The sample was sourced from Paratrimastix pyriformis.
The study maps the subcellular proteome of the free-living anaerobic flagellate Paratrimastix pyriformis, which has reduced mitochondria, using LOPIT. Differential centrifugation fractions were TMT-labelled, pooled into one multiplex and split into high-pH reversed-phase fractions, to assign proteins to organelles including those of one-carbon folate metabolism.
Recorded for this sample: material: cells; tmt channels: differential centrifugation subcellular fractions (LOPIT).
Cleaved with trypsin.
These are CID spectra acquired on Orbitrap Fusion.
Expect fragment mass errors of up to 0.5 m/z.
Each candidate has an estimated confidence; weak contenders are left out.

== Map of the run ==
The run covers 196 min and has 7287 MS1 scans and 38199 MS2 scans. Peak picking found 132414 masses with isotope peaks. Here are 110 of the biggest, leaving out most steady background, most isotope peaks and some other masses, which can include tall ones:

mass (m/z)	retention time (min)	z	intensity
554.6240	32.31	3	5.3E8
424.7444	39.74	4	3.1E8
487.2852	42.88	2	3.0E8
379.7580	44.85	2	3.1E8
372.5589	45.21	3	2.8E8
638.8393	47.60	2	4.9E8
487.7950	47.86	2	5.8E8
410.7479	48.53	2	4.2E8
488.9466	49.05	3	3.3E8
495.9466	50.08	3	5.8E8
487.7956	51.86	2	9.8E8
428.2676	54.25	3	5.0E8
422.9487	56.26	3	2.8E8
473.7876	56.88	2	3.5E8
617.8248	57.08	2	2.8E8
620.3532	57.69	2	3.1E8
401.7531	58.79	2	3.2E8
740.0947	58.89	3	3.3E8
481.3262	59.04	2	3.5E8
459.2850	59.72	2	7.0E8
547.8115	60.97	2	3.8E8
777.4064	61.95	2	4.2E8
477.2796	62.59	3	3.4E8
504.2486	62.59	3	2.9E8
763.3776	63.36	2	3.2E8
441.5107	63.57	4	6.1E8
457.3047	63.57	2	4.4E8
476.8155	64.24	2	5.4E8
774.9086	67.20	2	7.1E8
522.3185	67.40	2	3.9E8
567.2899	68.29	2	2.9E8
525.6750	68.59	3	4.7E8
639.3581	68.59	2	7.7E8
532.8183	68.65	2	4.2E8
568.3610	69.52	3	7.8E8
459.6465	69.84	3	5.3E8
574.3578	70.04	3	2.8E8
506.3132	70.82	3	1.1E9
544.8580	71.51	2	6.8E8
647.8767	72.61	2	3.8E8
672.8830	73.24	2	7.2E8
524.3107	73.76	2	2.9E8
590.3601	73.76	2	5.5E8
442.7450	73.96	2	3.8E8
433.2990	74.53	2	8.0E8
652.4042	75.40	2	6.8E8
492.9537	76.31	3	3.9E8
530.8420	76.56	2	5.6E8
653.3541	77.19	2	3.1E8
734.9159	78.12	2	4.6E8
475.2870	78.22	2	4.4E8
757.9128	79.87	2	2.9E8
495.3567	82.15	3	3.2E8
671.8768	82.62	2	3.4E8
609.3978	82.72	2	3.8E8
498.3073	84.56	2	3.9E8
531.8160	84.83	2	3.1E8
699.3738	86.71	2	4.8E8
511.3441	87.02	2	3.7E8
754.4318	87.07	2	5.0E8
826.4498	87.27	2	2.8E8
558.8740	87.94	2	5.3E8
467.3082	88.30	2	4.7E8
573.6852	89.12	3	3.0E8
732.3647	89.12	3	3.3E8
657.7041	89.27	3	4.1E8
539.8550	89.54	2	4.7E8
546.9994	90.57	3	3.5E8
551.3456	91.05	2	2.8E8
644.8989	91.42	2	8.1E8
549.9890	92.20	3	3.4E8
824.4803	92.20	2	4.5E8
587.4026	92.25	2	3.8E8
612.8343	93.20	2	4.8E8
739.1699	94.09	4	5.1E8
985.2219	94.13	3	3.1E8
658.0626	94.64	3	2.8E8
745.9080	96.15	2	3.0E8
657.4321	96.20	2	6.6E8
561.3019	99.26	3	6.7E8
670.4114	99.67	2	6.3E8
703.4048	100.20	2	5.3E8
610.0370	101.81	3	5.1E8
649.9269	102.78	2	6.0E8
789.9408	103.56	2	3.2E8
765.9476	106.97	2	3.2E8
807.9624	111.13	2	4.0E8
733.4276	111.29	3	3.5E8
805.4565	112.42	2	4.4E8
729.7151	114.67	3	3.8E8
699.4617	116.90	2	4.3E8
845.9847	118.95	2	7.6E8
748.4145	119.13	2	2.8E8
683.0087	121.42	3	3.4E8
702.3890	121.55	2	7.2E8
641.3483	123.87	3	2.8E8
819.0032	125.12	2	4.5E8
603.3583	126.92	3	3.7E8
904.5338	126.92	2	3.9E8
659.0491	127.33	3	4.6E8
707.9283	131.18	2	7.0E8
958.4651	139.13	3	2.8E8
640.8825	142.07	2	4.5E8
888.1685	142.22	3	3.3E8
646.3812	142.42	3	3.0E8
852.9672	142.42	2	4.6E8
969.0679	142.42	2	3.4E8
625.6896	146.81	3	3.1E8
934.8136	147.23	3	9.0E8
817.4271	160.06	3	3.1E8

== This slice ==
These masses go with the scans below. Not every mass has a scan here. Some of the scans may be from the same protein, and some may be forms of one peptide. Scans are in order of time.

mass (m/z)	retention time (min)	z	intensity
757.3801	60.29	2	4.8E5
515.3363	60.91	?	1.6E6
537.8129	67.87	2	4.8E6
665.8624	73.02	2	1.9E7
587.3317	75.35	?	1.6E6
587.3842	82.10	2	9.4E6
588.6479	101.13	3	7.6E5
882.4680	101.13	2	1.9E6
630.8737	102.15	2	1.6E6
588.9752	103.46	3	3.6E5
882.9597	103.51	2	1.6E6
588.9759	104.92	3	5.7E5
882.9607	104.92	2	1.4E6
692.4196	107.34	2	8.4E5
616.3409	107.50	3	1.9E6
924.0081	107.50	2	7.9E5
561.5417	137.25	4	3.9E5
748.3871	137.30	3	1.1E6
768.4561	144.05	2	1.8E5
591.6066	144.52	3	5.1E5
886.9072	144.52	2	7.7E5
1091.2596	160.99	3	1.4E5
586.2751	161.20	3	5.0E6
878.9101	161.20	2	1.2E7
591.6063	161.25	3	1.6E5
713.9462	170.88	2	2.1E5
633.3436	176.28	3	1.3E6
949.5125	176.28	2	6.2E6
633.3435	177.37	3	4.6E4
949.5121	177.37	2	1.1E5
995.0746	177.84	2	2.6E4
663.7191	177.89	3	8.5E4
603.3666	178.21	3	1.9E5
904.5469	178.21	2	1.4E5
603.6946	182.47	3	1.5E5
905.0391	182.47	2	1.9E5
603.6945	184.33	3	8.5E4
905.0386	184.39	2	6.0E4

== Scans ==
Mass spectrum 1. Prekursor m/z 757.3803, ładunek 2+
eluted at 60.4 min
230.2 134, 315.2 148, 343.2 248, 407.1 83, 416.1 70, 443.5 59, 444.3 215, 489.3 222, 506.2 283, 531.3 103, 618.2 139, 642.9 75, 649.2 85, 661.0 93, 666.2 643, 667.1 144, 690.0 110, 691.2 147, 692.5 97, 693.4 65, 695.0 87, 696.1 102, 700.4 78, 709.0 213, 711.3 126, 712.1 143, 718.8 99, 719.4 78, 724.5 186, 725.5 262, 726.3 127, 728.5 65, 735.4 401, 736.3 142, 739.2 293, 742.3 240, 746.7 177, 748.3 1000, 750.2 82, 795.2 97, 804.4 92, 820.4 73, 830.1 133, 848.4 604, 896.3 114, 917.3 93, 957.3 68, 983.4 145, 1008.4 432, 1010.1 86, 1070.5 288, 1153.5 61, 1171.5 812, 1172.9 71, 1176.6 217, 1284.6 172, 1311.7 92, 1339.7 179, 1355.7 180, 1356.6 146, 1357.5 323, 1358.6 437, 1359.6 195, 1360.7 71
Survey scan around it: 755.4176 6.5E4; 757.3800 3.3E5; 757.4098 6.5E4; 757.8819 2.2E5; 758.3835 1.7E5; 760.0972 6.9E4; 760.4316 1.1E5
Plausible peptides:
1) [TMT6plex]-LTSSTEC[Carbamidomethyl]PAYR, 99%
Protein: Cytidylyltransferase domain protein (PAPYR_1128, A0ABQ8UXI2)
Marked peaks: {"a1": 315.2, "b1": 343.2, "b2": 444.3, "y4-17": 489.3, "y4": 506.2, "b3": 531.3, "y5": 666.2, "y5 M+1": 667.1, "b5": 719.4, "p-18^2": 748.3, "y6": 795.2, "a6": 820.4, "b6": 848.4, "y7": 896.3, "y8": 983.4, "b7": 1008.4, "y9": 1070.5, "y10-18": 1153.5, "y10": 1171.5, "b9": 1176.6, "b10": 1339.7}

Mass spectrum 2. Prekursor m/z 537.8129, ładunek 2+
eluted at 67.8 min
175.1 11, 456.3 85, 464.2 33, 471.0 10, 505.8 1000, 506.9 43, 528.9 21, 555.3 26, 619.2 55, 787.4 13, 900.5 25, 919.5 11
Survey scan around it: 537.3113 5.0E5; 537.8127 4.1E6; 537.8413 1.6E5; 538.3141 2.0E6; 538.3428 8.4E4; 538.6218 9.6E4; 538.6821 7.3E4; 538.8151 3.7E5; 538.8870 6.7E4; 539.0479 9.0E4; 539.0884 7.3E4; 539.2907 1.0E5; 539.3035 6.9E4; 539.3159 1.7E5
Plausible peptides:
1) [TMT6plex]-LM[Oxidation]EPALR, 90%
Protein: Acetyl-CoA synthetase (PAPYR_1269, A0ABQ8UX06)
Marked peaks: {"y1": 175.1, "y4": 456.3, "p-18^2": 528.9, "b3": 619.2, "b5": 787.4, "b6": 900.5}

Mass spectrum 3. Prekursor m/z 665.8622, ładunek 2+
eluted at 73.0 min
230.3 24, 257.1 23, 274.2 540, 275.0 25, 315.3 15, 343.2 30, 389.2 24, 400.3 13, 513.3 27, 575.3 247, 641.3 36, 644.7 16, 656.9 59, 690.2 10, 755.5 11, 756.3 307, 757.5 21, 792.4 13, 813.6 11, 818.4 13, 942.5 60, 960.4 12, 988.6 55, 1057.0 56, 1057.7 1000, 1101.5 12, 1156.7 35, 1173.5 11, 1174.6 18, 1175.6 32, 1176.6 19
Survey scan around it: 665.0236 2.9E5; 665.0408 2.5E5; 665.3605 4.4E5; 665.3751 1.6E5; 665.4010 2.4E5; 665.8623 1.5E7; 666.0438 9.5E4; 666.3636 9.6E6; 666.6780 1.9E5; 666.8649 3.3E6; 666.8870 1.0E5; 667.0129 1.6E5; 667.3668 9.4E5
Plausible peptides:
1) [TMT6plex]-LGLQN[Deamidated]GEDVR, 99%
Protein: Acetyl-CoA synthetase (PAPYR_1269, A0ABQ8UX06)
Marked peaks: {"y2-17": 257.1, "y2": 274.2, "a1": 315.3, "b1": 343.2, "y3": 389.2, "b2": 400.3, "b3": 513.3, "y5": 575.3, "p-18^2": 656.9, "b5": 756.3, "b5 M+1": 757.5, "b6": 813.6, "b7": 942.5, "y9": 988.6, "b8": 1057.7, "b9": 1156.7}

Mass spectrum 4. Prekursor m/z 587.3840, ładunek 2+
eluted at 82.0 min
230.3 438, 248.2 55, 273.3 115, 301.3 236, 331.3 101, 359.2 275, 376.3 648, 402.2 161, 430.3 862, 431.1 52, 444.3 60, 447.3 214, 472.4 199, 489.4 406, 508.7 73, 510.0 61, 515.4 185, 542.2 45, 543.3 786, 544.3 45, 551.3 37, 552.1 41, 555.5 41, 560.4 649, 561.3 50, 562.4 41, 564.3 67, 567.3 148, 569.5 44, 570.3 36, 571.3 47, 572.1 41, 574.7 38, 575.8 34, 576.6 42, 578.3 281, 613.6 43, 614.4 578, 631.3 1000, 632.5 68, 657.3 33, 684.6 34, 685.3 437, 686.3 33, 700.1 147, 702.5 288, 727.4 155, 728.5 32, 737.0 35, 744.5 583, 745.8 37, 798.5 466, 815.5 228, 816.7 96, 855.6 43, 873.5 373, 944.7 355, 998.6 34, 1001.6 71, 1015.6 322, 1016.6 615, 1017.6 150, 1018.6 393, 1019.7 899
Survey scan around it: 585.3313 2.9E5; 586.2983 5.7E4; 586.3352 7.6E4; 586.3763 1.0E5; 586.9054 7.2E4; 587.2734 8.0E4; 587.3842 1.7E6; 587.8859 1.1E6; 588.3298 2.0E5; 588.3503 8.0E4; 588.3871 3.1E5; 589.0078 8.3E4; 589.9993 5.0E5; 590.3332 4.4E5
Plausible peptides:
1) [TMT6plex]-EALAALK[TMT6plex], 99%
Protein: DNA-dependent protein kinase catalytic subunit (PAPYR_1873, A0ABQ8UT79)
Marked peaks: {"a1": 331.3, "b1": 359.2, "y1": 376.3, "a2": 402.2, "b2": 430.3, "b2 M+1": 431.1, "y2-17": 472.4, "y2": 489.4, "a3": 515.4, "b3": 543.3, "b3 M+1": 544.3, "y3": 560.4, "y3 M+1": 561.3, "p-18^2": 578.3, "b4": 614.4, "y4": 631.3, "y4 M+1": 632.5, "b5": 685.3, "b5 M+1": 686.3, "y5-17": 727.4, "y5-17 M+1": 728.5, "y5": 744.5, "b6": 798.5, "y6": 815.5, "y6 M+1": 816.7}

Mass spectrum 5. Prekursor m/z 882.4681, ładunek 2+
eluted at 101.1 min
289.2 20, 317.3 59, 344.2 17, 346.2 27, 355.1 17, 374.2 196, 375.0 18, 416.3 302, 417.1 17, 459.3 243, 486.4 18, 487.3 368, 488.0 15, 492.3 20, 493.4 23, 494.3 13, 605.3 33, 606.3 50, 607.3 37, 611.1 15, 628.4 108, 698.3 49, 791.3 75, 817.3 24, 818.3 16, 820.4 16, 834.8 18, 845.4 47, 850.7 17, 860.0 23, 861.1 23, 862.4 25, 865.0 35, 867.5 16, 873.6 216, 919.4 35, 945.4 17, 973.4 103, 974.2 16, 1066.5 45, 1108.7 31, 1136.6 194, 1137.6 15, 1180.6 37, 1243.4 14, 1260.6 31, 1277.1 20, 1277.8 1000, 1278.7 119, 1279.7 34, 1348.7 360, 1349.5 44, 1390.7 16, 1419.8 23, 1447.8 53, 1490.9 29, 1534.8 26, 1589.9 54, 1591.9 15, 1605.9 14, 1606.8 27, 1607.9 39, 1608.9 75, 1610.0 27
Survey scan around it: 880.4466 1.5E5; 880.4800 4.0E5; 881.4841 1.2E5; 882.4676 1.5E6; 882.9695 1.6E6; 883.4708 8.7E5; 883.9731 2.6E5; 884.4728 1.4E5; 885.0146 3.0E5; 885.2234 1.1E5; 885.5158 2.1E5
Plausible peptides:
1) [TMT6plex]-SGIPNFQYPDAAVR, 99%
Protein: Acetyl-CoA synthetase (PAPYR_1269, A0ABQ8UX06)
Marked peaks: {"a1": 289.2, "b1": 317.3, "a2": 346.2, "b2": 374.2, "y4": 416.3, "a3": 459.3, "b3": 487.3, "y6": 628.4, "b5": 698.3, "y7": 791.3, "b6": 845.4, "p-18^2": 873.6, "y8": 919.4, "b7": 973.4, "b7 M+1": 974.2, "y9": 1066.5, "a8": 1108.7, "b8": 1136.6, "b8 M+1": 1137.6, "y10": 1180.6, "y11-17": 1260.6, "y11": 1277.8, "y11 M+1": 1278.7, "b10": 1348.7, "b11": 1419.8, "y13": 1447.8, "b12": 1490.9, "b13": 1589.9}

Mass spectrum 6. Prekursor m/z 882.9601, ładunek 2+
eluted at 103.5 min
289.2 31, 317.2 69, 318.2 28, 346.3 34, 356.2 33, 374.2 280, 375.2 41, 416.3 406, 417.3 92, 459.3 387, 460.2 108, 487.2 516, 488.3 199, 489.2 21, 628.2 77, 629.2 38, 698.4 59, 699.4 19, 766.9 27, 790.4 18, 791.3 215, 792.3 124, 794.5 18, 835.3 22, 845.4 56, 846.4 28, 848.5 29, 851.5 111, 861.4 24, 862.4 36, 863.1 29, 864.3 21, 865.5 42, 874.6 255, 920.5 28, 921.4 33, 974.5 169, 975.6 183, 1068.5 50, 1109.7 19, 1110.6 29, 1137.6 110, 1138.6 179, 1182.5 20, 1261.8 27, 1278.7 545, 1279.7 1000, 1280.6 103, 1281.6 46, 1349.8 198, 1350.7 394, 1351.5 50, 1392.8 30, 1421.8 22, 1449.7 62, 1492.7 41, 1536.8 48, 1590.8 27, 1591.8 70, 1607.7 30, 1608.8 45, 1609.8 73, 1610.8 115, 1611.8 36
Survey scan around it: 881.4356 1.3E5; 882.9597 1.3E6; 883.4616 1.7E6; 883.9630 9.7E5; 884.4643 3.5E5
Relative to scan 5, the neutral mass is about 0.98 Da heavier. Recurring here: that scan's b1, b2, b3, b5, b6, y4, y6 and y7.
Plausible peptides:
1) [TMT6plex]-SGIPNFQ[Deamidated]YPDAAVR, 98%
Protein: Acetyl-CoA synthetase (PAPYR_1269, A0ABQ8UX06)
Marked peaks: {"a1": 289.2, "b1": 317.2, "a2": 346.3, "b2-18": 356.2, "b2": 374.2, "b2 M+1": 375.2, "y4": 416.3, "y4 M+1": 417.3, "a3": 459.3, "b3": 487.2, "b3 M+1": 488.3, "y6": 628.2, "y6 M+1": 629.2, "b5": 698.4, "b5 M+1": 699.4, "y7": 791.3, "y7 M+1": 792.3, "b6": 845.4, "b6 M+1": 846.4, "y8": 920.5, "b7": 974.5, "b8": 1137.6, "y11": 1278.7, "b10": 1349.8, "a11": 1392.8, "b13": 1590.8}

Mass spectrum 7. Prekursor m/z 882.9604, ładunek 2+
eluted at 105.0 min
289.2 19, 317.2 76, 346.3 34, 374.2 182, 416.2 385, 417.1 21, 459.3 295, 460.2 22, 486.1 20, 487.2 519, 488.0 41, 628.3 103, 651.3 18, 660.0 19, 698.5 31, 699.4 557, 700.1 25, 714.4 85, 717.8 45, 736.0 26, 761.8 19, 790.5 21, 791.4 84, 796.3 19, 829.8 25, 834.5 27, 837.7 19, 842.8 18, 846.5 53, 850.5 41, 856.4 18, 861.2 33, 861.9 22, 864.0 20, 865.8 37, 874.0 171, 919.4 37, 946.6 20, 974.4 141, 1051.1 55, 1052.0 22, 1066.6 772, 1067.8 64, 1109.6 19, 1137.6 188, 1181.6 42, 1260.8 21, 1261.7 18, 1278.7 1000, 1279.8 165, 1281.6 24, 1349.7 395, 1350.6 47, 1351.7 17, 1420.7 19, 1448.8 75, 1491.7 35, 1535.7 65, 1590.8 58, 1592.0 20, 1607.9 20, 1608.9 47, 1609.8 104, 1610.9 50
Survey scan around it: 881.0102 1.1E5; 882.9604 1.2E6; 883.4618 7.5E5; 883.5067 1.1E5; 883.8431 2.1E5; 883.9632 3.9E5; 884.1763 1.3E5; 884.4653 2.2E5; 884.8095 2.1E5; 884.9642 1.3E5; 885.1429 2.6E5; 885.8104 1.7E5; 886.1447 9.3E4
The same precursor as scan 6, but 2 min later. A modification may sit on another residue here, which would move the fragments between the two sites. The peaks in common include scan 6's b7, b8, b10, b13, y4, y6, y7 and y11.
Plausible peptides:
1) [TMT6plex]-SGIPN[Deamidated]FQYPDAAVR, 99%
Protein: Acetyl-CoA synthetase (PAPYR_1269, A0ABQ8UX06)
Marked peaks: {"a1": 289.2, "b1": 317.2, "a2": 346.3, "b2": 374.2, "y4": 416.2, "y4 M+1": 417.1, "a3": 459.3, "b3": 487.2, "b3 M+1": 488.0, "y6": 628.3, "b5": 699.4, "y7": 791.4, "b6": 846.5, "p-18^2": 874.0, "y8": 919.4, "b7": 974.4, "y9": 1066.6, "y9 M+1": 1067.8, "b8": 1137.6, "y10": 1181.6, "y11": 1278.7, "y11 M+1": 1279.8, "b10": 1349.7, "b10 M+1": 1350.6, "b11": 1420.7, "y13": 1448.8, "b12": 1491.7, "b13": 1590.8}

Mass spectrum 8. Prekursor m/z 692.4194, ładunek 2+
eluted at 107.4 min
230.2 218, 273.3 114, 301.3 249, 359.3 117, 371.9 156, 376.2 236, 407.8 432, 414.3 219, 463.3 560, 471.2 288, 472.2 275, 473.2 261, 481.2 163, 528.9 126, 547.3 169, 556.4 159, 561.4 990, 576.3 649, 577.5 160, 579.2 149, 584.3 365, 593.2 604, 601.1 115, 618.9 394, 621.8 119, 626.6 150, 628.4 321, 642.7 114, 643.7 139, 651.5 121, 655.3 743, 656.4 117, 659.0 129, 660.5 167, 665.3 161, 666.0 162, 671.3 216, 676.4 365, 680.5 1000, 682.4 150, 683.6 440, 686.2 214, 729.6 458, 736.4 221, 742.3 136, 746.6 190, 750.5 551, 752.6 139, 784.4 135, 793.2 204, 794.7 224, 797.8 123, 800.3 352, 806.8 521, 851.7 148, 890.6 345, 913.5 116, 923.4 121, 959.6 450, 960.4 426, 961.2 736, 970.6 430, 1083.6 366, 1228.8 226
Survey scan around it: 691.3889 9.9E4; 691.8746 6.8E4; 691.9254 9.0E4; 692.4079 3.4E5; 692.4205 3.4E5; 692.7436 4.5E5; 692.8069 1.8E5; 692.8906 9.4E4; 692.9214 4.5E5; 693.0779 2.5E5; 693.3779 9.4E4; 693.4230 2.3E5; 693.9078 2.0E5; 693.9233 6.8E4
Plausible peptides:
1) [TMT6plex]-ALGLAPVNRPF, 99%
Protein: Acetyl-CoA synthetase (PAPYR_1269, A0ABQ8UX06)
Marked peaks: {"b1": 301.3, "b2": 414.3, "b3": 471.2, "a4": 556.4, "b9^2": 561.4, "b4": 584.3, "b5": 655.3, "b5 M+1": 656.4, "p-18^2": 683.6, "y7": 800.3, "y8": 913.5, "y9": 970.6, "y10": 1083.6}

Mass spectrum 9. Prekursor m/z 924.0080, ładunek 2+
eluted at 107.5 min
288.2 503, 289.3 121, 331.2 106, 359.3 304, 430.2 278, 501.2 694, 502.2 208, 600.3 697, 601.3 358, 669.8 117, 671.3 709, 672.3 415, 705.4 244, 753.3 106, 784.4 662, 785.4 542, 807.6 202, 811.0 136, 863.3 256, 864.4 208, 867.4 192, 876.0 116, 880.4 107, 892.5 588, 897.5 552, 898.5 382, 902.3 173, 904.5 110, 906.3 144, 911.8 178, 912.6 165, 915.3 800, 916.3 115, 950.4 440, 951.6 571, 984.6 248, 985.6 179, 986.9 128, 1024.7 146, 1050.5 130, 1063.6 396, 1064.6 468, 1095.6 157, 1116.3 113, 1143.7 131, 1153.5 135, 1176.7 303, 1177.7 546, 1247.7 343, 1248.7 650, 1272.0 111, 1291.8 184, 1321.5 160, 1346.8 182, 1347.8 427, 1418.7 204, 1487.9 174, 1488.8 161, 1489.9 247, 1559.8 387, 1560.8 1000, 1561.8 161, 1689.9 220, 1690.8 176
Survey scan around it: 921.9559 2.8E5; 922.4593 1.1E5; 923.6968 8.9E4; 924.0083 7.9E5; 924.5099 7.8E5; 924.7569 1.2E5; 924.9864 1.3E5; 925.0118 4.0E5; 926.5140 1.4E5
Plausible peptides:
1) [TMT6plex]-EAAVALLSGTGASSDLR, 99%
Protein: Peptidase M28 domain-containing protein (PAPYR_2383, A0ABQ8US22)
Marked peaks: {"y2": 288.2, "a1": 331.2, "b1": 359.3, "b2": 430.2, "b3": 501.2, "b3 M+1": 502.2, "b4": 600.3, "b4 M+1": 601.3, "b5": 671.3, "y7": 705.4, "b6": 784.4, "y9": 863.3, "b7": 897.5, "b7 M+1": 898.5, "p-18^2": 915.3, "y10": 950.4, "b8": 984.6, "b8 M+1": 985.6, "y11": 1063.6, "y12": 1176.7, "y13": 1247.7, "y14": 1346.8, "y16": 1488.8, "b15": 1559.8}

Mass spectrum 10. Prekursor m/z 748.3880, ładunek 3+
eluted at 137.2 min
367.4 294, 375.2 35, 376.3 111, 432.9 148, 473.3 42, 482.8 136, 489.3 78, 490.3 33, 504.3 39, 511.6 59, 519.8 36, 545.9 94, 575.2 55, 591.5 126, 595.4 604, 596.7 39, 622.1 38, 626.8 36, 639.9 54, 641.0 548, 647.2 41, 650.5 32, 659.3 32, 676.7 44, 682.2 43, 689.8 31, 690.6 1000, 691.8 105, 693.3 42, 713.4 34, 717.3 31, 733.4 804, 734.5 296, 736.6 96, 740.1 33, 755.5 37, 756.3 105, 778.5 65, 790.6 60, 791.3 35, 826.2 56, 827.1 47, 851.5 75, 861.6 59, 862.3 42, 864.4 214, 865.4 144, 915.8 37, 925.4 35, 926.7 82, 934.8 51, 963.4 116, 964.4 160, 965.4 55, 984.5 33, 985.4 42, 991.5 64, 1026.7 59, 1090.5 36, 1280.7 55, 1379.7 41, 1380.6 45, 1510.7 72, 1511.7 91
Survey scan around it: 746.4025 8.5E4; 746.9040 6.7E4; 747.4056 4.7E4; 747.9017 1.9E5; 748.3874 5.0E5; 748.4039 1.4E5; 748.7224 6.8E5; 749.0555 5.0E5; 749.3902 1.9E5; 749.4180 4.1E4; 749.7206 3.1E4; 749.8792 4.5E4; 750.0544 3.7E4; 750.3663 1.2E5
Plausible peptides:
1) [TMT6plex]-C[Carbamidomethyl]GADAFLGC[Carbamidomethyl]VVMPM[Oxidation]IK[TMT6plex], 90%
Protein: Acetyl-CoA synthetase (PAPYR_1269, A0ABQ8UX06)
Marked peaks: {"y4^2": 367.4, "y1": 376.3, "y5^2": 432.9, "b7^2 or y6^2": 482.8, "y2": 489.3, "b9^2": 591.5, "b10^2": 641.0, "b11^2": 690.6, "y4": 733.4, "y4 M+1": 734.5, "b12^2": 756.3, "b6": 851.5, "y5": 864.4, "y5 M+1": 865.4, "b15-18^2": 925.4, "y6": 963.4, "b7": 964.4, "b7 M+1": 965.4, "b10": 1280.7, "b11": 1379.7, "b12": 1510.7}

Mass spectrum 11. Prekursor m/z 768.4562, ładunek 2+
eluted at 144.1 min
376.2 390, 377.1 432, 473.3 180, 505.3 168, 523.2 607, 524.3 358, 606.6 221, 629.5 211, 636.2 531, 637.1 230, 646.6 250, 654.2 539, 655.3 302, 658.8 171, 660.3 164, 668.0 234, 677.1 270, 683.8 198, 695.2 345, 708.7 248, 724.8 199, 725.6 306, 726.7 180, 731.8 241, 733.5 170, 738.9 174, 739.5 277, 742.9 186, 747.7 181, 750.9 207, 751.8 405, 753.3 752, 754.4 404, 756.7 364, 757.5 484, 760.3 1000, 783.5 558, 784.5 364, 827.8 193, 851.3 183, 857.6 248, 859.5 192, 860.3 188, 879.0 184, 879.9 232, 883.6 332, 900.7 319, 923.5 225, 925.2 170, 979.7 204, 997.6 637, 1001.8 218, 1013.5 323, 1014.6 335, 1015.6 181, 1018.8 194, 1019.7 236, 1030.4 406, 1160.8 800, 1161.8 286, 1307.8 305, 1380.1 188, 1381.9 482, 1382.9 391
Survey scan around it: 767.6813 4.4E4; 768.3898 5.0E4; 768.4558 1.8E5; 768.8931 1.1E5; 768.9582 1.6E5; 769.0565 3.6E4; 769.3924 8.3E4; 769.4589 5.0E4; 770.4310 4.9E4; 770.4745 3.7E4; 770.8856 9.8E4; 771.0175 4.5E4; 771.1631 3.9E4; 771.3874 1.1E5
Plausible peptides:
1) [TMT6plex]-FYNVFLFK[TMT6plex], 85%
Protein: DNA-dependent protein kinase catalytic subunit (PAPYR_1873, A0ABQ8UT79)
Marked peaks: {"y1": 376.2, "b1": 377.1, "y2-18": 505.3, "y2": 523.2, "y3 or b3-18": 636.2, "b3": 654.2, "b3 M+1": 655.3, "b4": 753.3, "b4 M+1": 754.4, "y4": 783.5, "y4 M+1": 784.5, "b6": 1013.5}

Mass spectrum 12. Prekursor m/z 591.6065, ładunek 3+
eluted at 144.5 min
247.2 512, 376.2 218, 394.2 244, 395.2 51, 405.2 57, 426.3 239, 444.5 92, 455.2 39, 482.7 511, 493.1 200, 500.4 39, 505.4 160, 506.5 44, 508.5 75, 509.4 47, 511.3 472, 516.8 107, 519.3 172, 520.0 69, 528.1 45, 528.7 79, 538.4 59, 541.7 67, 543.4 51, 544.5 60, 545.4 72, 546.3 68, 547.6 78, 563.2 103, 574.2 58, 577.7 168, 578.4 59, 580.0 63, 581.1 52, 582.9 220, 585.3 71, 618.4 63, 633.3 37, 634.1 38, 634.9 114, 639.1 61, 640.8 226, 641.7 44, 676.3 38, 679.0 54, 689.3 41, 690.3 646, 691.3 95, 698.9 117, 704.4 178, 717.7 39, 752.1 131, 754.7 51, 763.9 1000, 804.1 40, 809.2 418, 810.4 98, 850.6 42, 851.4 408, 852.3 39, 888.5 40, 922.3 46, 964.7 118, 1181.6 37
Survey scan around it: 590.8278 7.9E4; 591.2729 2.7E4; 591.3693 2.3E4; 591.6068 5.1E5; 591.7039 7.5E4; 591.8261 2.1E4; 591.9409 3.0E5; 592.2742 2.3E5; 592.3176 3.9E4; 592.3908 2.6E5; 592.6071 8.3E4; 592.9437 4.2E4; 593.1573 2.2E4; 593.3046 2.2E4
Compared with scan 10, the neutral mass is about 470.34 Da lighter. Shared peaks include scan 10's b6, b7, b10^2 and b11^2. Shifted by that mass: scan 10's y5 to 394.2 (y3 here), y6 to 493.1 (y4 here).
Plausible peptides:
1) [TMT6plex]-C[Carbamidomethyl]GADAFLGC[Carbamidomethyl]VVM[Oxidation]PM, 99%
Protein: Acetyl-CoA synthetase (PAPYR_1269, A0ABQ8UX06)
Marked peaks: {"y2": 247.2, "y3-18": 376.2, "y3": 394.2, "y3 M+1": 395.2, "b6^2": 426.3, "b7^2": 482.7, "y4": 493.1, "b3-18": 500.4, "b8^2": 511.3, "b4": 633.3, "b10^2": 640.8, "b11^2": 690.3, "b5": 704.4, "y6": 752.1, "b12^2": 763.9, "y7": 809.2, "y7 M+1": 810.4, "b6": 851.4, "b6 M+1": 852.3, "y8": 922.3, "b7": 964.7, "b9": 1181.6}

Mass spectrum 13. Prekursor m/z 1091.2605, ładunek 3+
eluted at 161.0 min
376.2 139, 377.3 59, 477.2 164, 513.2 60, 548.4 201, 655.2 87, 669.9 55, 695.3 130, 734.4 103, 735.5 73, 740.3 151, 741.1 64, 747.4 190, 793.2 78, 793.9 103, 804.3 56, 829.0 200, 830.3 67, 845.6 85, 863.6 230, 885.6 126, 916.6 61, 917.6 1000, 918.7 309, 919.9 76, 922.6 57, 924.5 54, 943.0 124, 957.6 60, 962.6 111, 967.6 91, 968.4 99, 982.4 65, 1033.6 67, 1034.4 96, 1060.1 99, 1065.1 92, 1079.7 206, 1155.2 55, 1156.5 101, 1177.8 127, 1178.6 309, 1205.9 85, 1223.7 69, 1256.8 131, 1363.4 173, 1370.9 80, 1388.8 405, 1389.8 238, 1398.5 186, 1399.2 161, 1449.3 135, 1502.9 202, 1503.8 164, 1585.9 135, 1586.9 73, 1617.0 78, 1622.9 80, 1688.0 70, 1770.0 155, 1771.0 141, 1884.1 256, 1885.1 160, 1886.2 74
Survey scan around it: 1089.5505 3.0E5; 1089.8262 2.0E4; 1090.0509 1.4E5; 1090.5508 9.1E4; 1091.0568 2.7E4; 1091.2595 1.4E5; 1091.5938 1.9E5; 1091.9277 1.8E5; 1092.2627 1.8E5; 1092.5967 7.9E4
Plausible peptides:
1) [TMT6plex]-VLAAYGLPGGQTEVALNPEQ[Deamidated]AVEWATK[TMT6plex], 75%
2) [TMT6plex]-VLAAYGLPGGQTEVALN[Deamidated]PEQAVEWATK[TMT6plex], 20%
Positional isomers that this scan does not fully resolve.
Protein: Acetyl-CoA synthetase (PAPYR_1269, A0ABQ8UX06)
Marked peaks, taking the likeliest candidate: {"y1": 376.2, "y2": 477.2, "b3": 513.2, "y3": 548.4, "y10^2": 695.3, "y4": 734.4, "b5": 747.4, "b14^2": 793.9, "b6": 804.3, "b15^2": 829.0, "y5-18": 845.6, "y5": 863.6, "b16^2": 885.6, "b7": 917.6, "b7 M+1": 918.7, "y6": 962.6, "b18-18^2": 982.4, "y7": 1033.6, "y20^2": 1178.6, "b11": 1256.8, "y10": 1388.8, "y10 M+1": 1389.8, "b25^2": 1398.5, "y11": 1502.9, "y11 M+1": 1503.8, "b14": 1585.9, "b14 M+1": 1586.9, "b16": 1770.0, "b16 M+1": 1771.0, "b17": 1884.1, "b17 M+1": 1885.1}

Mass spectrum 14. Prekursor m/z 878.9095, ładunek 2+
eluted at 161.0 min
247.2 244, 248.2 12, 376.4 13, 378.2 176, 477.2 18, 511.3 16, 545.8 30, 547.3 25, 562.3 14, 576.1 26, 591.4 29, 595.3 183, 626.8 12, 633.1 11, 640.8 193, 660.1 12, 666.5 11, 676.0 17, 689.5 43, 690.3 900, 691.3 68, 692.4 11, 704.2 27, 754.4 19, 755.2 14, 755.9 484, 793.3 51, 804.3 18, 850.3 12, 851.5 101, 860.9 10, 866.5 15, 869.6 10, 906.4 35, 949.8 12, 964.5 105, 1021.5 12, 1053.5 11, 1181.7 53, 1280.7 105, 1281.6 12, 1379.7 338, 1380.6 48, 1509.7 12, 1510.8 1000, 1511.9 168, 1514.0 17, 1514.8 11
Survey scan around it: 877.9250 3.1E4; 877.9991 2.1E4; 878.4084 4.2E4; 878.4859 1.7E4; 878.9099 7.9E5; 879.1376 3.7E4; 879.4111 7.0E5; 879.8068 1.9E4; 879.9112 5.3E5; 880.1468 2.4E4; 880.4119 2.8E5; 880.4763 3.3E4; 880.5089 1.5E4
Against scan 12, this peptide measures about 15.99 Da lighter. The peaks in common include scan 12's b5, b6, b7, b9 and y2. Moved by the same mass: that scan's y3 to 378.2, y7 to 793.3, y8 to 906.4.
Plausible peptides:
1) [TMT6plex]-C[Carbamidomethyl]GADAFLGC[Carbamidomethyl]VVMPM, 99%
Protein: Acetyl-CoA synthetase (PAPYR_1269, A0ABQ8UX06)
Marked peaks: {"y2": 247.2, "y3": 378.2, "y5": 576.1, "b5": 704.2, "y7": 793.3, "b6": 851.5, "y8": 906.4, "b7": 964.5, "b9": 1181.7, "b10": 1280.7, "b10 M+1": 1281.6, "b11": 1379.7, "b11 M+1": 1380.6, "b12": 1510.8, "b12 M+1": 1511.9}

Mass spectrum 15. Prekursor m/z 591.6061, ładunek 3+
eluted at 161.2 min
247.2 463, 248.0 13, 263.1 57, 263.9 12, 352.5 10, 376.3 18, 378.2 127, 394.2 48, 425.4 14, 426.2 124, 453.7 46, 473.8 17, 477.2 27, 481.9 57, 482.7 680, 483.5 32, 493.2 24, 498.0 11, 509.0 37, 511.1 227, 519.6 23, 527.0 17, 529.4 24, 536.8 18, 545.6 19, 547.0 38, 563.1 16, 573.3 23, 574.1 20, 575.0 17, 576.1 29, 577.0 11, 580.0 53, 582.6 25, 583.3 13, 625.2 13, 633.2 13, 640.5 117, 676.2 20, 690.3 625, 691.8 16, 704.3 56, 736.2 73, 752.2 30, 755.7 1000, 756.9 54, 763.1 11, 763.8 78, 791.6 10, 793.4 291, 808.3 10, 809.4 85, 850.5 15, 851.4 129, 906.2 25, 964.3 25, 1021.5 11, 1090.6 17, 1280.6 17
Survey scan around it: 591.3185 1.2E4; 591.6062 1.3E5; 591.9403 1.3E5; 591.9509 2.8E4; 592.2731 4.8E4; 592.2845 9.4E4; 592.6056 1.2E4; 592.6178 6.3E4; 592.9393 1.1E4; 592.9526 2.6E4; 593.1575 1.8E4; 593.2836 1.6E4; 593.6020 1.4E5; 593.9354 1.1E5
Plausible peptides:
1) [TMT6plex]-C[Carbamidomethyl]GADAFLGC[Carbamidomethyl]VVM[Oxidation]PM, 50%
2) [TMT6plex]-C[Carbamidomethyl]GADAFLGC[Carbamidomethyl]VVMPM[Oxidation], 40%
Positional isomers that this scan does not fully resolve.
Protein: Acetyl-CoA synthetase (PAPYR_1269, A0ABQ8UX06)
Marked peaks, taking the likeliest candidate: {"y2": 247.2, "y3": 394.2, "b6^2": 426.2, "b7^2": 482.7, "y4": 493.2, "b8^2": 511.1, "b10^2": 640.5, "b11^2": 690.3, "b5": 704.3, "y6": 752.2, "b12^2": 763.8, "y7": 809.4, "b6": 851.4}

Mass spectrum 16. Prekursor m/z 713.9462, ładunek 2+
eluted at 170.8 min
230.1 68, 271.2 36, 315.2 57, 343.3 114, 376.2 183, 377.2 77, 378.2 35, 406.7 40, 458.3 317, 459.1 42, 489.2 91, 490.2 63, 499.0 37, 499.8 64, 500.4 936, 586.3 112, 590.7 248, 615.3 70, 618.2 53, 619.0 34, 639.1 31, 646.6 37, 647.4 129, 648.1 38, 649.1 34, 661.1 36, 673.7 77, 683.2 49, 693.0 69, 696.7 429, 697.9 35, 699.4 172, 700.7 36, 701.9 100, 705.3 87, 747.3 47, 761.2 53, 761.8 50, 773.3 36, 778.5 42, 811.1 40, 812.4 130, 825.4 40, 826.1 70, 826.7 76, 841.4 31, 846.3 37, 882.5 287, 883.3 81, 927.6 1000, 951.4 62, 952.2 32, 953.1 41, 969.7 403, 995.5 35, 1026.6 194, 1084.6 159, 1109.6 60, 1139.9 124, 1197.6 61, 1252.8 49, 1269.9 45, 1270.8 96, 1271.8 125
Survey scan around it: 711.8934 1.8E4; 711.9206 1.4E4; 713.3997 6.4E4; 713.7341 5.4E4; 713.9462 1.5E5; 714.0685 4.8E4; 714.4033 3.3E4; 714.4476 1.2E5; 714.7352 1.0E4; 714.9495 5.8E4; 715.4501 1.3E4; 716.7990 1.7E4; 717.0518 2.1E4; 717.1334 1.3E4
Plausible peptides:
1) [TMT6plex]-IDQLIDVILR, 99%
Protein: Acetyl-CoA synthetase (PAPYR_1269, A0ABQ8UX06)
Marked peaks: {"y2-17": 271.2, "b1": 343.3, "b2": 458.3, "y4": 500.4, "b3": 586.3, "y5": 615.3, "b4": 699.4, "p-18^2": 705.3, "b6": 927.6, "y8": 969.7, "b7": 1026.6, "y9": 1084.6, "b8": 1139.9, "b9": 1252.8}

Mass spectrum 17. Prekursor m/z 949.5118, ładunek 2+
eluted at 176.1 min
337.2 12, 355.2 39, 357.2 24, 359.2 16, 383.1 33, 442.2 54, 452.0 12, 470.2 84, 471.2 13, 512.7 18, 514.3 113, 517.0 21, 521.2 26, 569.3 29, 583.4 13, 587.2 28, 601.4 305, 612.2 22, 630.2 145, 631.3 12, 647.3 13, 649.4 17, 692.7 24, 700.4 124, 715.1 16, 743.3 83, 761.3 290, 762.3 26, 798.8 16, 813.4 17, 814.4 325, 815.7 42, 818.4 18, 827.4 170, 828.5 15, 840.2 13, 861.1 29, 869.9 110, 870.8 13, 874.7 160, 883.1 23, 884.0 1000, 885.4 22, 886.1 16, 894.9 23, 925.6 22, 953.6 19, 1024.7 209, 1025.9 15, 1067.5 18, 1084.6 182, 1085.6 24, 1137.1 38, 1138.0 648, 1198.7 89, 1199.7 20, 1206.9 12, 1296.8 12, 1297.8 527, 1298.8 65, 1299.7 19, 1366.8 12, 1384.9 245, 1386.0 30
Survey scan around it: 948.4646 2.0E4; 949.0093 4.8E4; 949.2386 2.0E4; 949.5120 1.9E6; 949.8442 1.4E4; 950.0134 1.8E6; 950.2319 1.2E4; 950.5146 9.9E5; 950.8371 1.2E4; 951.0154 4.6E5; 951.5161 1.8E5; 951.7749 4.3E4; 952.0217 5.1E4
Plausible peptides:
1) [TMT6plex]-ELDINPLLC[Carbamidomethyl]SPDGIL, 99%
Protein: Acetyl-CoA synthetase (PAPYR_1269, A0ABQ8UX06)
Marked peaks: {"y5": 514.3, "b3-18": 569.3, "b3": 587.2, "y6": 601.4, "b4": 700.4, "y7-18": 743.3, "y7": 761.3, "y7 M+1": 762.3, "b5": 814.4, "y8": 874.7, "b7": 1024.7, "y10": 1084.6, "y10 M+1": 1085.6, "b8": 1138.0, "y11": 1198.7, "y11 M+1": 1199.7, "b9": 1297.8, "b9 M+1": 1298.8, "b10": 1384.9, "b10 M+1": 1386.0}

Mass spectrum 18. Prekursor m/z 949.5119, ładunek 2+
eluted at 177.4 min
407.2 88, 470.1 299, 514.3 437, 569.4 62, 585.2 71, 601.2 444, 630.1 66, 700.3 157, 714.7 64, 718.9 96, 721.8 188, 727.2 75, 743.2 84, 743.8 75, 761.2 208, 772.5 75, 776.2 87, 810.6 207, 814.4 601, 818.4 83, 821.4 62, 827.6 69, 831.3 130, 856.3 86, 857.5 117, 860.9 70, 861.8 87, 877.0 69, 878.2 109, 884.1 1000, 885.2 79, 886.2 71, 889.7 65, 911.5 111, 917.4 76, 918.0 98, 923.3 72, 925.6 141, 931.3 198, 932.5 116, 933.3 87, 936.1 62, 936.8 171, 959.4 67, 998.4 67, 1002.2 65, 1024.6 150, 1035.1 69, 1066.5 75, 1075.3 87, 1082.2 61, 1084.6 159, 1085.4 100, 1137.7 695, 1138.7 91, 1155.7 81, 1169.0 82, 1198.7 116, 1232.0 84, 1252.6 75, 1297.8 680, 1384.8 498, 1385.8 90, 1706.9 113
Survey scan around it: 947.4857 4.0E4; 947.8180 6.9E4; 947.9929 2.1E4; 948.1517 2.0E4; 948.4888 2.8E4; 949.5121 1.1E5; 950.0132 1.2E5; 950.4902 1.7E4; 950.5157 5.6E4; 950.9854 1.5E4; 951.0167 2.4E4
The same precursor as scan 17. Recurring here: that scan's b8, b9, b10, y5, y6, y7, y10 and y11.
Plausible peptides:
1) [TMT6plex]-ELDINPLLC[Carbamidomethyl]SPDGIL, 99%
Protein: Acetyl-CoA synthetase (PAPYR_1269, A0ABQ8UX06)
Marked peaks: {"y5": 514.3, "b3-18": 569.4, "y6": 601.2, "b4": 700.3, "y7": 761.2, "b5": 814.4, "y8-18": 856.3, "b6": 911.5, "b7": 1024.6, "y10-18": 1066.5, "y10": 1084.6, "y10 M+1": 1085.4, "b8": 1137.7, "b8 M+1": 1138.7, "y11": 1198.7, "b9": 1297.8, "b10": 1384.8, "b10 M+1": 1385.8}

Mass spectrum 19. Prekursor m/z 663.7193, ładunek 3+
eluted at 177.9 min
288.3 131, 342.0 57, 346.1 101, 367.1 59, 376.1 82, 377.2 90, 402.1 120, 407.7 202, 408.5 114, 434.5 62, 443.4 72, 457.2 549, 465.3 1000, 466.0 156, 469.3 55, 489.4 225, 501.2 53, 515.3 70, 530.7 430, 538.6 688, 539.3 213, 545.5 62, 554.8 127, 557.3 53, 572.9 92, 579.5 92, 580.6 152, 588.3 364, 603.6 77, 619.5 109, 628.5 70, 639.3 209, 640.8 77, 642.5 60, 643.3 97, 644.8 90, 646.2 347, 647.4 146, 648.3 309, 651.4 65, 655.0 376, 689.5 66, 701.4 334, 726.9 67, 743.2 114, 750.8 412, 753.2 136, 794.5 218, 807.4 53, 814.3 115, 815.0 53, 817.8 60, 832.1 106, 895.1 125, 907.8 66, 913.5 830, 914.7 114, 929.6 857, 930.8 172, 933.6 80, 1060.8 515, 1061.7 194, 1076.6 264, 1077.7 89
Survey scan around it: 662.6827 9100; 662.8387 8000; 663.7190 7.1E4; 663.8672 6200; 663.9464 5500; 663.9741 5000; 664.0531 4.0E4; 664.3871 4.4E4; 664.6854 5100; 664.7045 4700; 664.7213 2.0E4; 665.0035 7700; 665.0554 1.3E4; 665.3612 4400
Plausible peptides:
1) [TMT6plex]-TALLDAVFPMLVSNLR, 99%
Protein: DNA-dependent protein kinase catalytic subunit (PAPYR_1873, A0ABQ8UT79)
Marked peaks: {"y2": 288.3, "y3 or b2": 402.1, "y8^2": 465.3, "y4": 489.4, "b3": 515.3, "b8^2": 530.7, "y9^2": 538.6, "b9^2 or y10-18^2": 579.5, "y5": 588.3, "b4": 628.5, "b10^2": 644.8, "y6 or b11^2": 701.4, "b12^2": 750.8, "y14^2 or b13^2": 794.5, "b6 or y7-18": 814.3, "b7": 913.5, "b7 M+1": 914.7, "y8": 929.6, "b8": 1060.8, "b8 M+1": 1061.7, "y9": 1076.6, "y9 M+1": 1077.7}

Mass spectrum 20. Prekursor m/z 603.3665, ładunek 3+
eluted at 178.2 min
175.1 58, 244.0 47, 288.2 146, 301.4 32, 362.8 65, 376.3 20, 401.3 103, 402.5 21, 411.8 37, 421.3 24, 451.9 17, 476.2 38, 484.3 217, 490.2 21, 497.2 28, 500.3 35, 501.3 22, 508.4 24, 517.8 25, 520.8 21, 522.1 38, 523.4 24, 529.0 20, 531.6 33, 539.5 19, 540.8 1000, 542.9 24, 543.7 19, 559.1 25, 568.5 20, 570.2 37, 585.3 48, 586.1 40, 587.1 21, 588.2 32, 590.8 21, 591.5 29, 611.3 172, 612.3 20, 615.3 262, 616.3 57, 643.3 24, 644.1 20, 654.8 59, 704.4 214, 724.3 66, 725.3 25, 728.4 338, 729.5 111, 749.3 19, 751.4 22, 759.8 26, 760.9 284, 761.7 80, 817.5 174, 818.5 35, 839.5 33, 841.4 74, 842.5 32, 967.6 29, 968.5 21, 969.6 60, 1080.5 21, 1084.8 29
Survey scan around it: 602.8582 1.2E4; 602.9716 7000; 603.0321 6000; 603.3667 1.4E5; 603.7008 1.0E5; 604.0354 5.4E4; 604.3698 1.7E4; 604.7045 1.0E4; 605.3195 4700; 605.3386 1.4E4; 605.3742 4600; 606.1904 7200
Against scan 16, this peptide measures about 381.20 Da heavier. The peaks in common include that scan's y4, y5, y8 and y9. Shifted by that mass: that scan's b1 to 724.3 (b5 here), b2 to 839.5 (b6 here), b3 to 967.6 (b7 here), b4 to 1080.5 (b8 here).
Plausible peptides:
1) [TMT6plex]-APVNIDQLIDVILR, 99%
Protein: Acetyl-CoA synthetase (PAPYR_1269, A0ABQ8UX06)
Marked peaks: {"y1": 175.1, "y2": 288.2, "y3": 401.3, "y3 M+1": 402.5, "y7^2": 421.3, "b7^2": 484.3, "b3": 497.2, "y4": 500.3, "b8^2": 540.8, "y9^2": 542.9, "b4": 611.3, "b4 M+1": 612.3, "y5": 615.3, "y5 M+1": 616.3, "b10^2": 654.8, "b11^2": 704.4, "b5": 724.3, "b5 M+1": 725.3, "y6": 728.4, "y6 M+1": 729.5, "b12^2": 760.9, "b13^2": 817.5, "b6": 839.5, "y7": 841.4, "y7 M+1": 842.5, "b7": 967.6, "b7 M+1": 968.5, "y8": 969.6, "b8": 1080.5, "y9": 1084.8}

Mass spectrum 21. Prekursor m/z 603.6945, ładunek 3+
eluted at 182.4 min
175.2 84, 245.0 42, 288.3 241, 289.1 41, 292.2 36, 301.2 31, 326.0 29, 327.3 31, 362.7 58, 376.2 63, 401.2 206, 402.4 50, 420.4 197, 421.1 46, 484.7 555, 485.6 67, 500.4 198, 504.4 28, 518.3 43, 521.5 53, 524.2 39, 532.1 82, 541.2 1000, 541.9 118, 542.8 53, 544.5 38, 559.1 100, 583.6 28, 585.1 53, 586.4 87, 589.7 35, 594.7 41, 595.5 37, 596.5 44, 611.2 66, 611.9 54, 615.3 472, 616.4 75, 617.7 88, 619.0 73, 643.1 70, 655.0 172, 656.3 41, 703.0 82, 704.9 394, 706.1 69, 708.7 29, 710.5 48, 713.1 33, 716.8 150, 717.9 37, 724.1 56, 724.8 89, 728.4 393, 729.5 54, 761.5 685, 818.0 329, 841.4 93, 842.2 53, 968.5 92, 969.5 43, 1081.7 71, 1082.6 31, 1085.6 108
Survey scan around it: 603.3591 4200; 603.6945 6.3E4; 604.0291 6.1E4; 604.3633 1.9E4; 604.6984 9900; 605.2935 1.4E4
Relative to scan 20, the neutral mass is about 0.98 Da heavier. The peaks in common include scan 20's b13^2, y1, y2, y3, y4, y5, y6 and y7.
Plausible peptides:
1) [TMT6plex]-APVNIDQ[Deamidated]LIDVILR, 90%
Protein: Acetyl-CoA synthetase (PAPYR_1269, A0ABQ8UX06)
Marked peaks: {"y1": 175.2, "y2": 288.3, "b1": 301.2, "y3": 401.2, "b6^2": 420.4, "b7^2": 484.7, "y4": 500.4, "b8^2": 541.2, "b4": 611.2, "y5": 615.3, "y5 M+1": 616.4, "b11^2": 704.9, "y6-18": 710.5, "y6": 728.4, "y6 M+1": 729.5, "b12^2": 761.5, "b13^2": 818.0, "y7": 841.4, "b7": 968.5, "b7 M+1": 969.5, "b8": 1081.7, "b8 M+1": 1082.6, "y9": 1085.6}

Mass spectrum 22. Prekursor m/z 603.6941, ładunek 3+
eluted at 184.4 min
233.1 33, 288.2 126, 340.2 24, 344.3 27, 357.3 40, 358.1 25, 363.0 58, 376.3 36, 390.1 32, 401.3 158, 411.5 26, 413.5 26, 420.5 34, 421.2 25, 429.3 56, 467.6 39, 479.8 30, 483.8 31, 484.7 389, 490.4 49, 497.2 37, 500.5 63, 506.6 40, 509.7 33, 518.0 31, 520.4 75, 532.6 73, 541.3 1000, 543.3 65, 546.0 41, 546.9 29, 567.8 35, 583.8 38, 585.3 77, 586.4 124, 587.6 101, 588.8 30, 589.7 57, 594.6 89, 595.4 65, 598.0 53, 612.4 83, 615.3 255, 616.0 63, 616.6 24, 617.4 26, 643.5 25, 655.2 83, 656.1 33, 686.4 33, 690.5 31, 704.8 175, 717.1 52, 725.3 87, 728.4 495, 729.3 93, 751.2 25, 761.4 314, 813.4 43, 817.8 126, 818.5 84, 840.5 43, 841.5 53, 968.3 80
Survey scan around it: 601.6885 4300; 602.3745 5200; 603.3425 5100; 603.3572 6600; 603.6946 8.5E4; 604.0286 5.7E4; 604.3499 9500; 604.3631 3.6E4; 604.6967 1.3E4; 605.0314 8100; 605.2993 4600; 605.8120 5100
Same precursor as scan 21, but 2 min later. A modification may sit on another residue here, which would move the fragments between the two sites. The peaks in common include scan 21's b11^2, b12^2, b13^2, y2, y3, y5, y6 and y7.
Plausible peptides:
1) [TMT6plex]-APVN[Deamidated]IDQLIDVILR, 95%
Protein: Acetyl-CoA synthetase (PAPYR_1269, A0ABQ8UX06)
Marked peaks: {"y2": 288.2, "y3": 401.3, "b7^2": 484.7, "b3": 497.2, "b8^2": 541.3, "b4": 612.4, "y5": 615.3, "b10^2": 655.2, "b11^2": 704.8, "b5": 725.3, "y6": 728.4, "y6 M+1": 729.3, "b12^2": 761.4, "b13^2": 817.8, "b6": 840.5, "y7": 841.5, "b7": 968.3}

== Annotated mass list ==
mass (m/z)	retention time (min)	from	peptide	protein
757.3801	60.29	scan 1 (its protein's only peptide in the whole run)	[TMT6plex]-LTSSTEC[Carbamidomethyl]PAYR	Cytidylyltransferase domain protein (A0ABQ8UXI2) (rests on one peptide)
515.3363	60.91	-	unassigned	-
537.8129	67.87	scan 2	[TMT6plex]-LM[Oxidation]EPALR	Acetyl-CoA synthetase (A0ABQ8UX06)
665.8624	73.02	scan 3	[TMT6plex]-LGLQN[Deamidated]GEDVR	Acetyl-CoA synthetase (A0ABQ8UX06)
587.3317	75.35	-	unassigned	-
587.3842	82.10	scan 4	[TMT6plex]-EALAALK[TMT6plex]	DNA-dependent protein kinase catalytic subunit (A0ABQ8UT79)
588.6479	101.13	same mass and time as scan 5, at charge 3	[TMT6plex]-SGIPNFQYPDAAVR	Acetyl-CoA synthetase (A0ABQ8UX06)
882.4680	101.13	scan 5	[TMT6plex]-SGIPNFQYPDAAVR	Acetyl-CoA synthetase (A0ABQ8UX06)
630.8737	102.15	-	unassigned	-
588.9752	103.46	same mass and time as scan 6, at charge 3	[TMT6plex]-SGIPNFQ[Deamidated]YPDAAVR	Acetyl-CoA synthetase (A0ABQ8UX06)
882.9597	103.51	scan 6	[TMT6plex]-SGIPNFQ[Deamidated]YPDAAVR	Acetyl-CoA synthetase (A0ABQ8UX06)
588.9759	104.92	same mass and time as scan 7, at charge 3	[TMT6plex]-SGIPN[Deamidated]FQYPDAAVR	Acetyl-CoA synthetase (A0ABQ8UX06)
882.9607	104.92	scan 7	[TMT6plex]-SGIPN[Deamidated]FQYPDAAVR	Acetyl-CoA synthetase (A0ABQ8UX06)
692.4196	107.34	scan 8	[TMT6plex]-ALGLAPVNRPF	Acetyl-CoA synthetase (A0ABQ8UX06)
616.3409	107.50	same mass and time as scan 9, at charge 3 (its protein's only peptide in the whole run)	[TMT6plex]-EAAVALLSGTGASSDLR	Peptidase M28 domain-containing protein (A0ABQ8US22) (rests on one peptide)
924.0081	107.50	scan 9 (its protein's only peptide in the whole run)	[TMT6plex]-EAAVALLSGTGASSDLR	Peptidase M28 domain-containing protein (A0ABQ8US22) (rests on one peptide)
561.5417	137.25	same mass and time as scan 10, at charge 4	[TMT6plex]-C[Carbamidomethyl]GADAFLGC[Carbamidomethyl]VVMPM[Oxidation]IK[TMT6plex]	Acetyl-CoA synthetase (A0ABQ8UX06)
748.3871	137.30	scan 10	[TMT6plex]-C[Carbamidomethyl]GADAFLGC[Carbamidomethyl]VVMPM[Oxidation]IK[TMT6plex]	Acetyl-CoA synthetase (A0ABQ8UX06)
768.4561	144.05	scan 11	[TMT6plex]-FYNVFLFK[TMT6plex]	DNA-dependent protein kinase catalytic subunit (A0ABQ8UT79)
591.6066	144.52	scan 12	[TMT6plex]-C[Carbamidomethyl]GADAFLGC[Carbamidomethyl]VVM[Oxidation]PM	Acetyl-CoA synthetase (A0ABQ8UX06)
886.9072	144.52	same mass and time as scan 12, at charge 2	[TMT6plex]-C[Carbamidomethyl]GADAFLGC[Carbamidomethyl]VVM[Oxidation]PM	Acetyl-CoA synthetase (A0ABQ8UX06)
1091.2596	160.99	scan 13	[TMT6plex]-VLAAYGLPGGQTEVALNPEQ[Deamidated]AVEWATK[TMT6plex] (site uncertain)	Acetyl-CoA synthetase (A0ABQ8UX06)
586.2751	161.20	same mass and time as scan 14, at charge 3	[TMT6plex]-C[Carbamidomethyl]GADAFLGC[Carbamidomethyl]VVMPM	Acetyl-CoA synthetase (A0ABQ8UX06)
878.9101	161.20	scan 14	[TMT6plex]-C[Carbamidomethyl]GADAFLGC[Carbamidomethyl]VVMPM	Acetyl-CoA synthetase (A0ABQ8UX06)
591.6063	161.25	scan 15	[TMT6plex]-C[Carbamidomethyl]GADAFLGC[Carbamidomethyl]VVM[Oxidation]PM (site uncertain)	Acetyl-CoA synthetase (A0ABQ8UX06)
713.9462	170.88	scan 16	[TMT6plex]-IDQLIDVILR	Acetyl-CoA synthetase (A0ABQ8UX06)
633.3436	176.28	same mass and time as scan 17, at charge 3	[TMT6plex]-ELDINPLLC[Carbamidomethyl]SPDGIL	Acetyl-CoA synthetase (A0ABQ8UX06)
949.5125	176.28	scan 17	[TMT6plex]-ELDINPLLC[Carbamidomethyl]SPDGIL	Acetyl-CoA synthetase (A0ABQ8UX06)
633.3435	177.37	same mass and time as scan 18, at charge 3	[TMT6plex]-ELDINPLLC[Carbamidomethyl]SPDGIL	Acetyl-CoA synthetase (A0ABQ8UX06)
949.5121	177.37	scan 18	[TMT6plex]-ELDINPLLC[Carbamidomethyl]SPDGIL	Acetyl-CoA synthetase (A0ABQ8UX06)
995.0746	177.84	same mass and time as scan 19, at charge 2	[TMT6plex]-TALLDAVFPMLVSNLR	DNA-dependent protein kinase catalytic subunit (A0ABQ8UT79)
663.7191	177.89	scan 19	[TMT6plex]-TALLDAVFPMLVSNLR	DNA-dependent protein kinase catalytic subunit (A0ABQ8UT79)
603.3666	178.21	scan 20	[TMT6plex]-APVNIDQLIDVILR	Acetyl-CoA synthetase (A0ABQ8UX06)
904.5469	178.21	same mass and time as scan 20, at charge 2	[TMT6plex]-APVNIDQLIDVILR	Acetyl-CoA synthetase (A0ABQ8UX06)
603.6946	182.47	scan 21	[TMT6plex]-APVNIDQ[Deamidated]LIDVILR	Acetyl-CoA synthetase (A0ABQ8UX06)
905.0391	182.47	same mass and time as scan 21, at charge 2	[TMT6plex]-APVNIDQ[Deamidated]LIDVILR	Acetyl-CoA synthetase (A0ABQ8UX06)
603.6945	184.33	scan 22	[TMT6plex]-APVN[Deamidated]IDQLIDVILR	Acetyl-CoA synthetase (A0ABQ8UX06)
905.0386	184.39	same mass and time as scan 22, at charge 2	[TMT6plex]-APVN[Deamidated]IDQLIDVILR	Acetyl-CoA synthetase (A0ABQ8UX06)

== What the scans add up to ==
- Scans 2, 3, 5, 6, 7, 8, 10, 12, 13, 14, 15, 16, 17, 18, 20, 21 and 22: 10 peptides of Acetyl-CoA synthetase (PAPYR_1269, A0ABQ8UX06). These scans cover residues 562-575, 614-620, 634-660, 685-694, 708-723, 760-770, 791-804 and 817-831 of its 862 residues.
- Scans 4, 11 and 19: 3 peptides of DNA-dependent protein kinase catalytic subunit (PAPYR_1873, A0ABQ8UT79). These scans cover residues 247-253, 401-408 and 1081-1096 of its 2878 residues.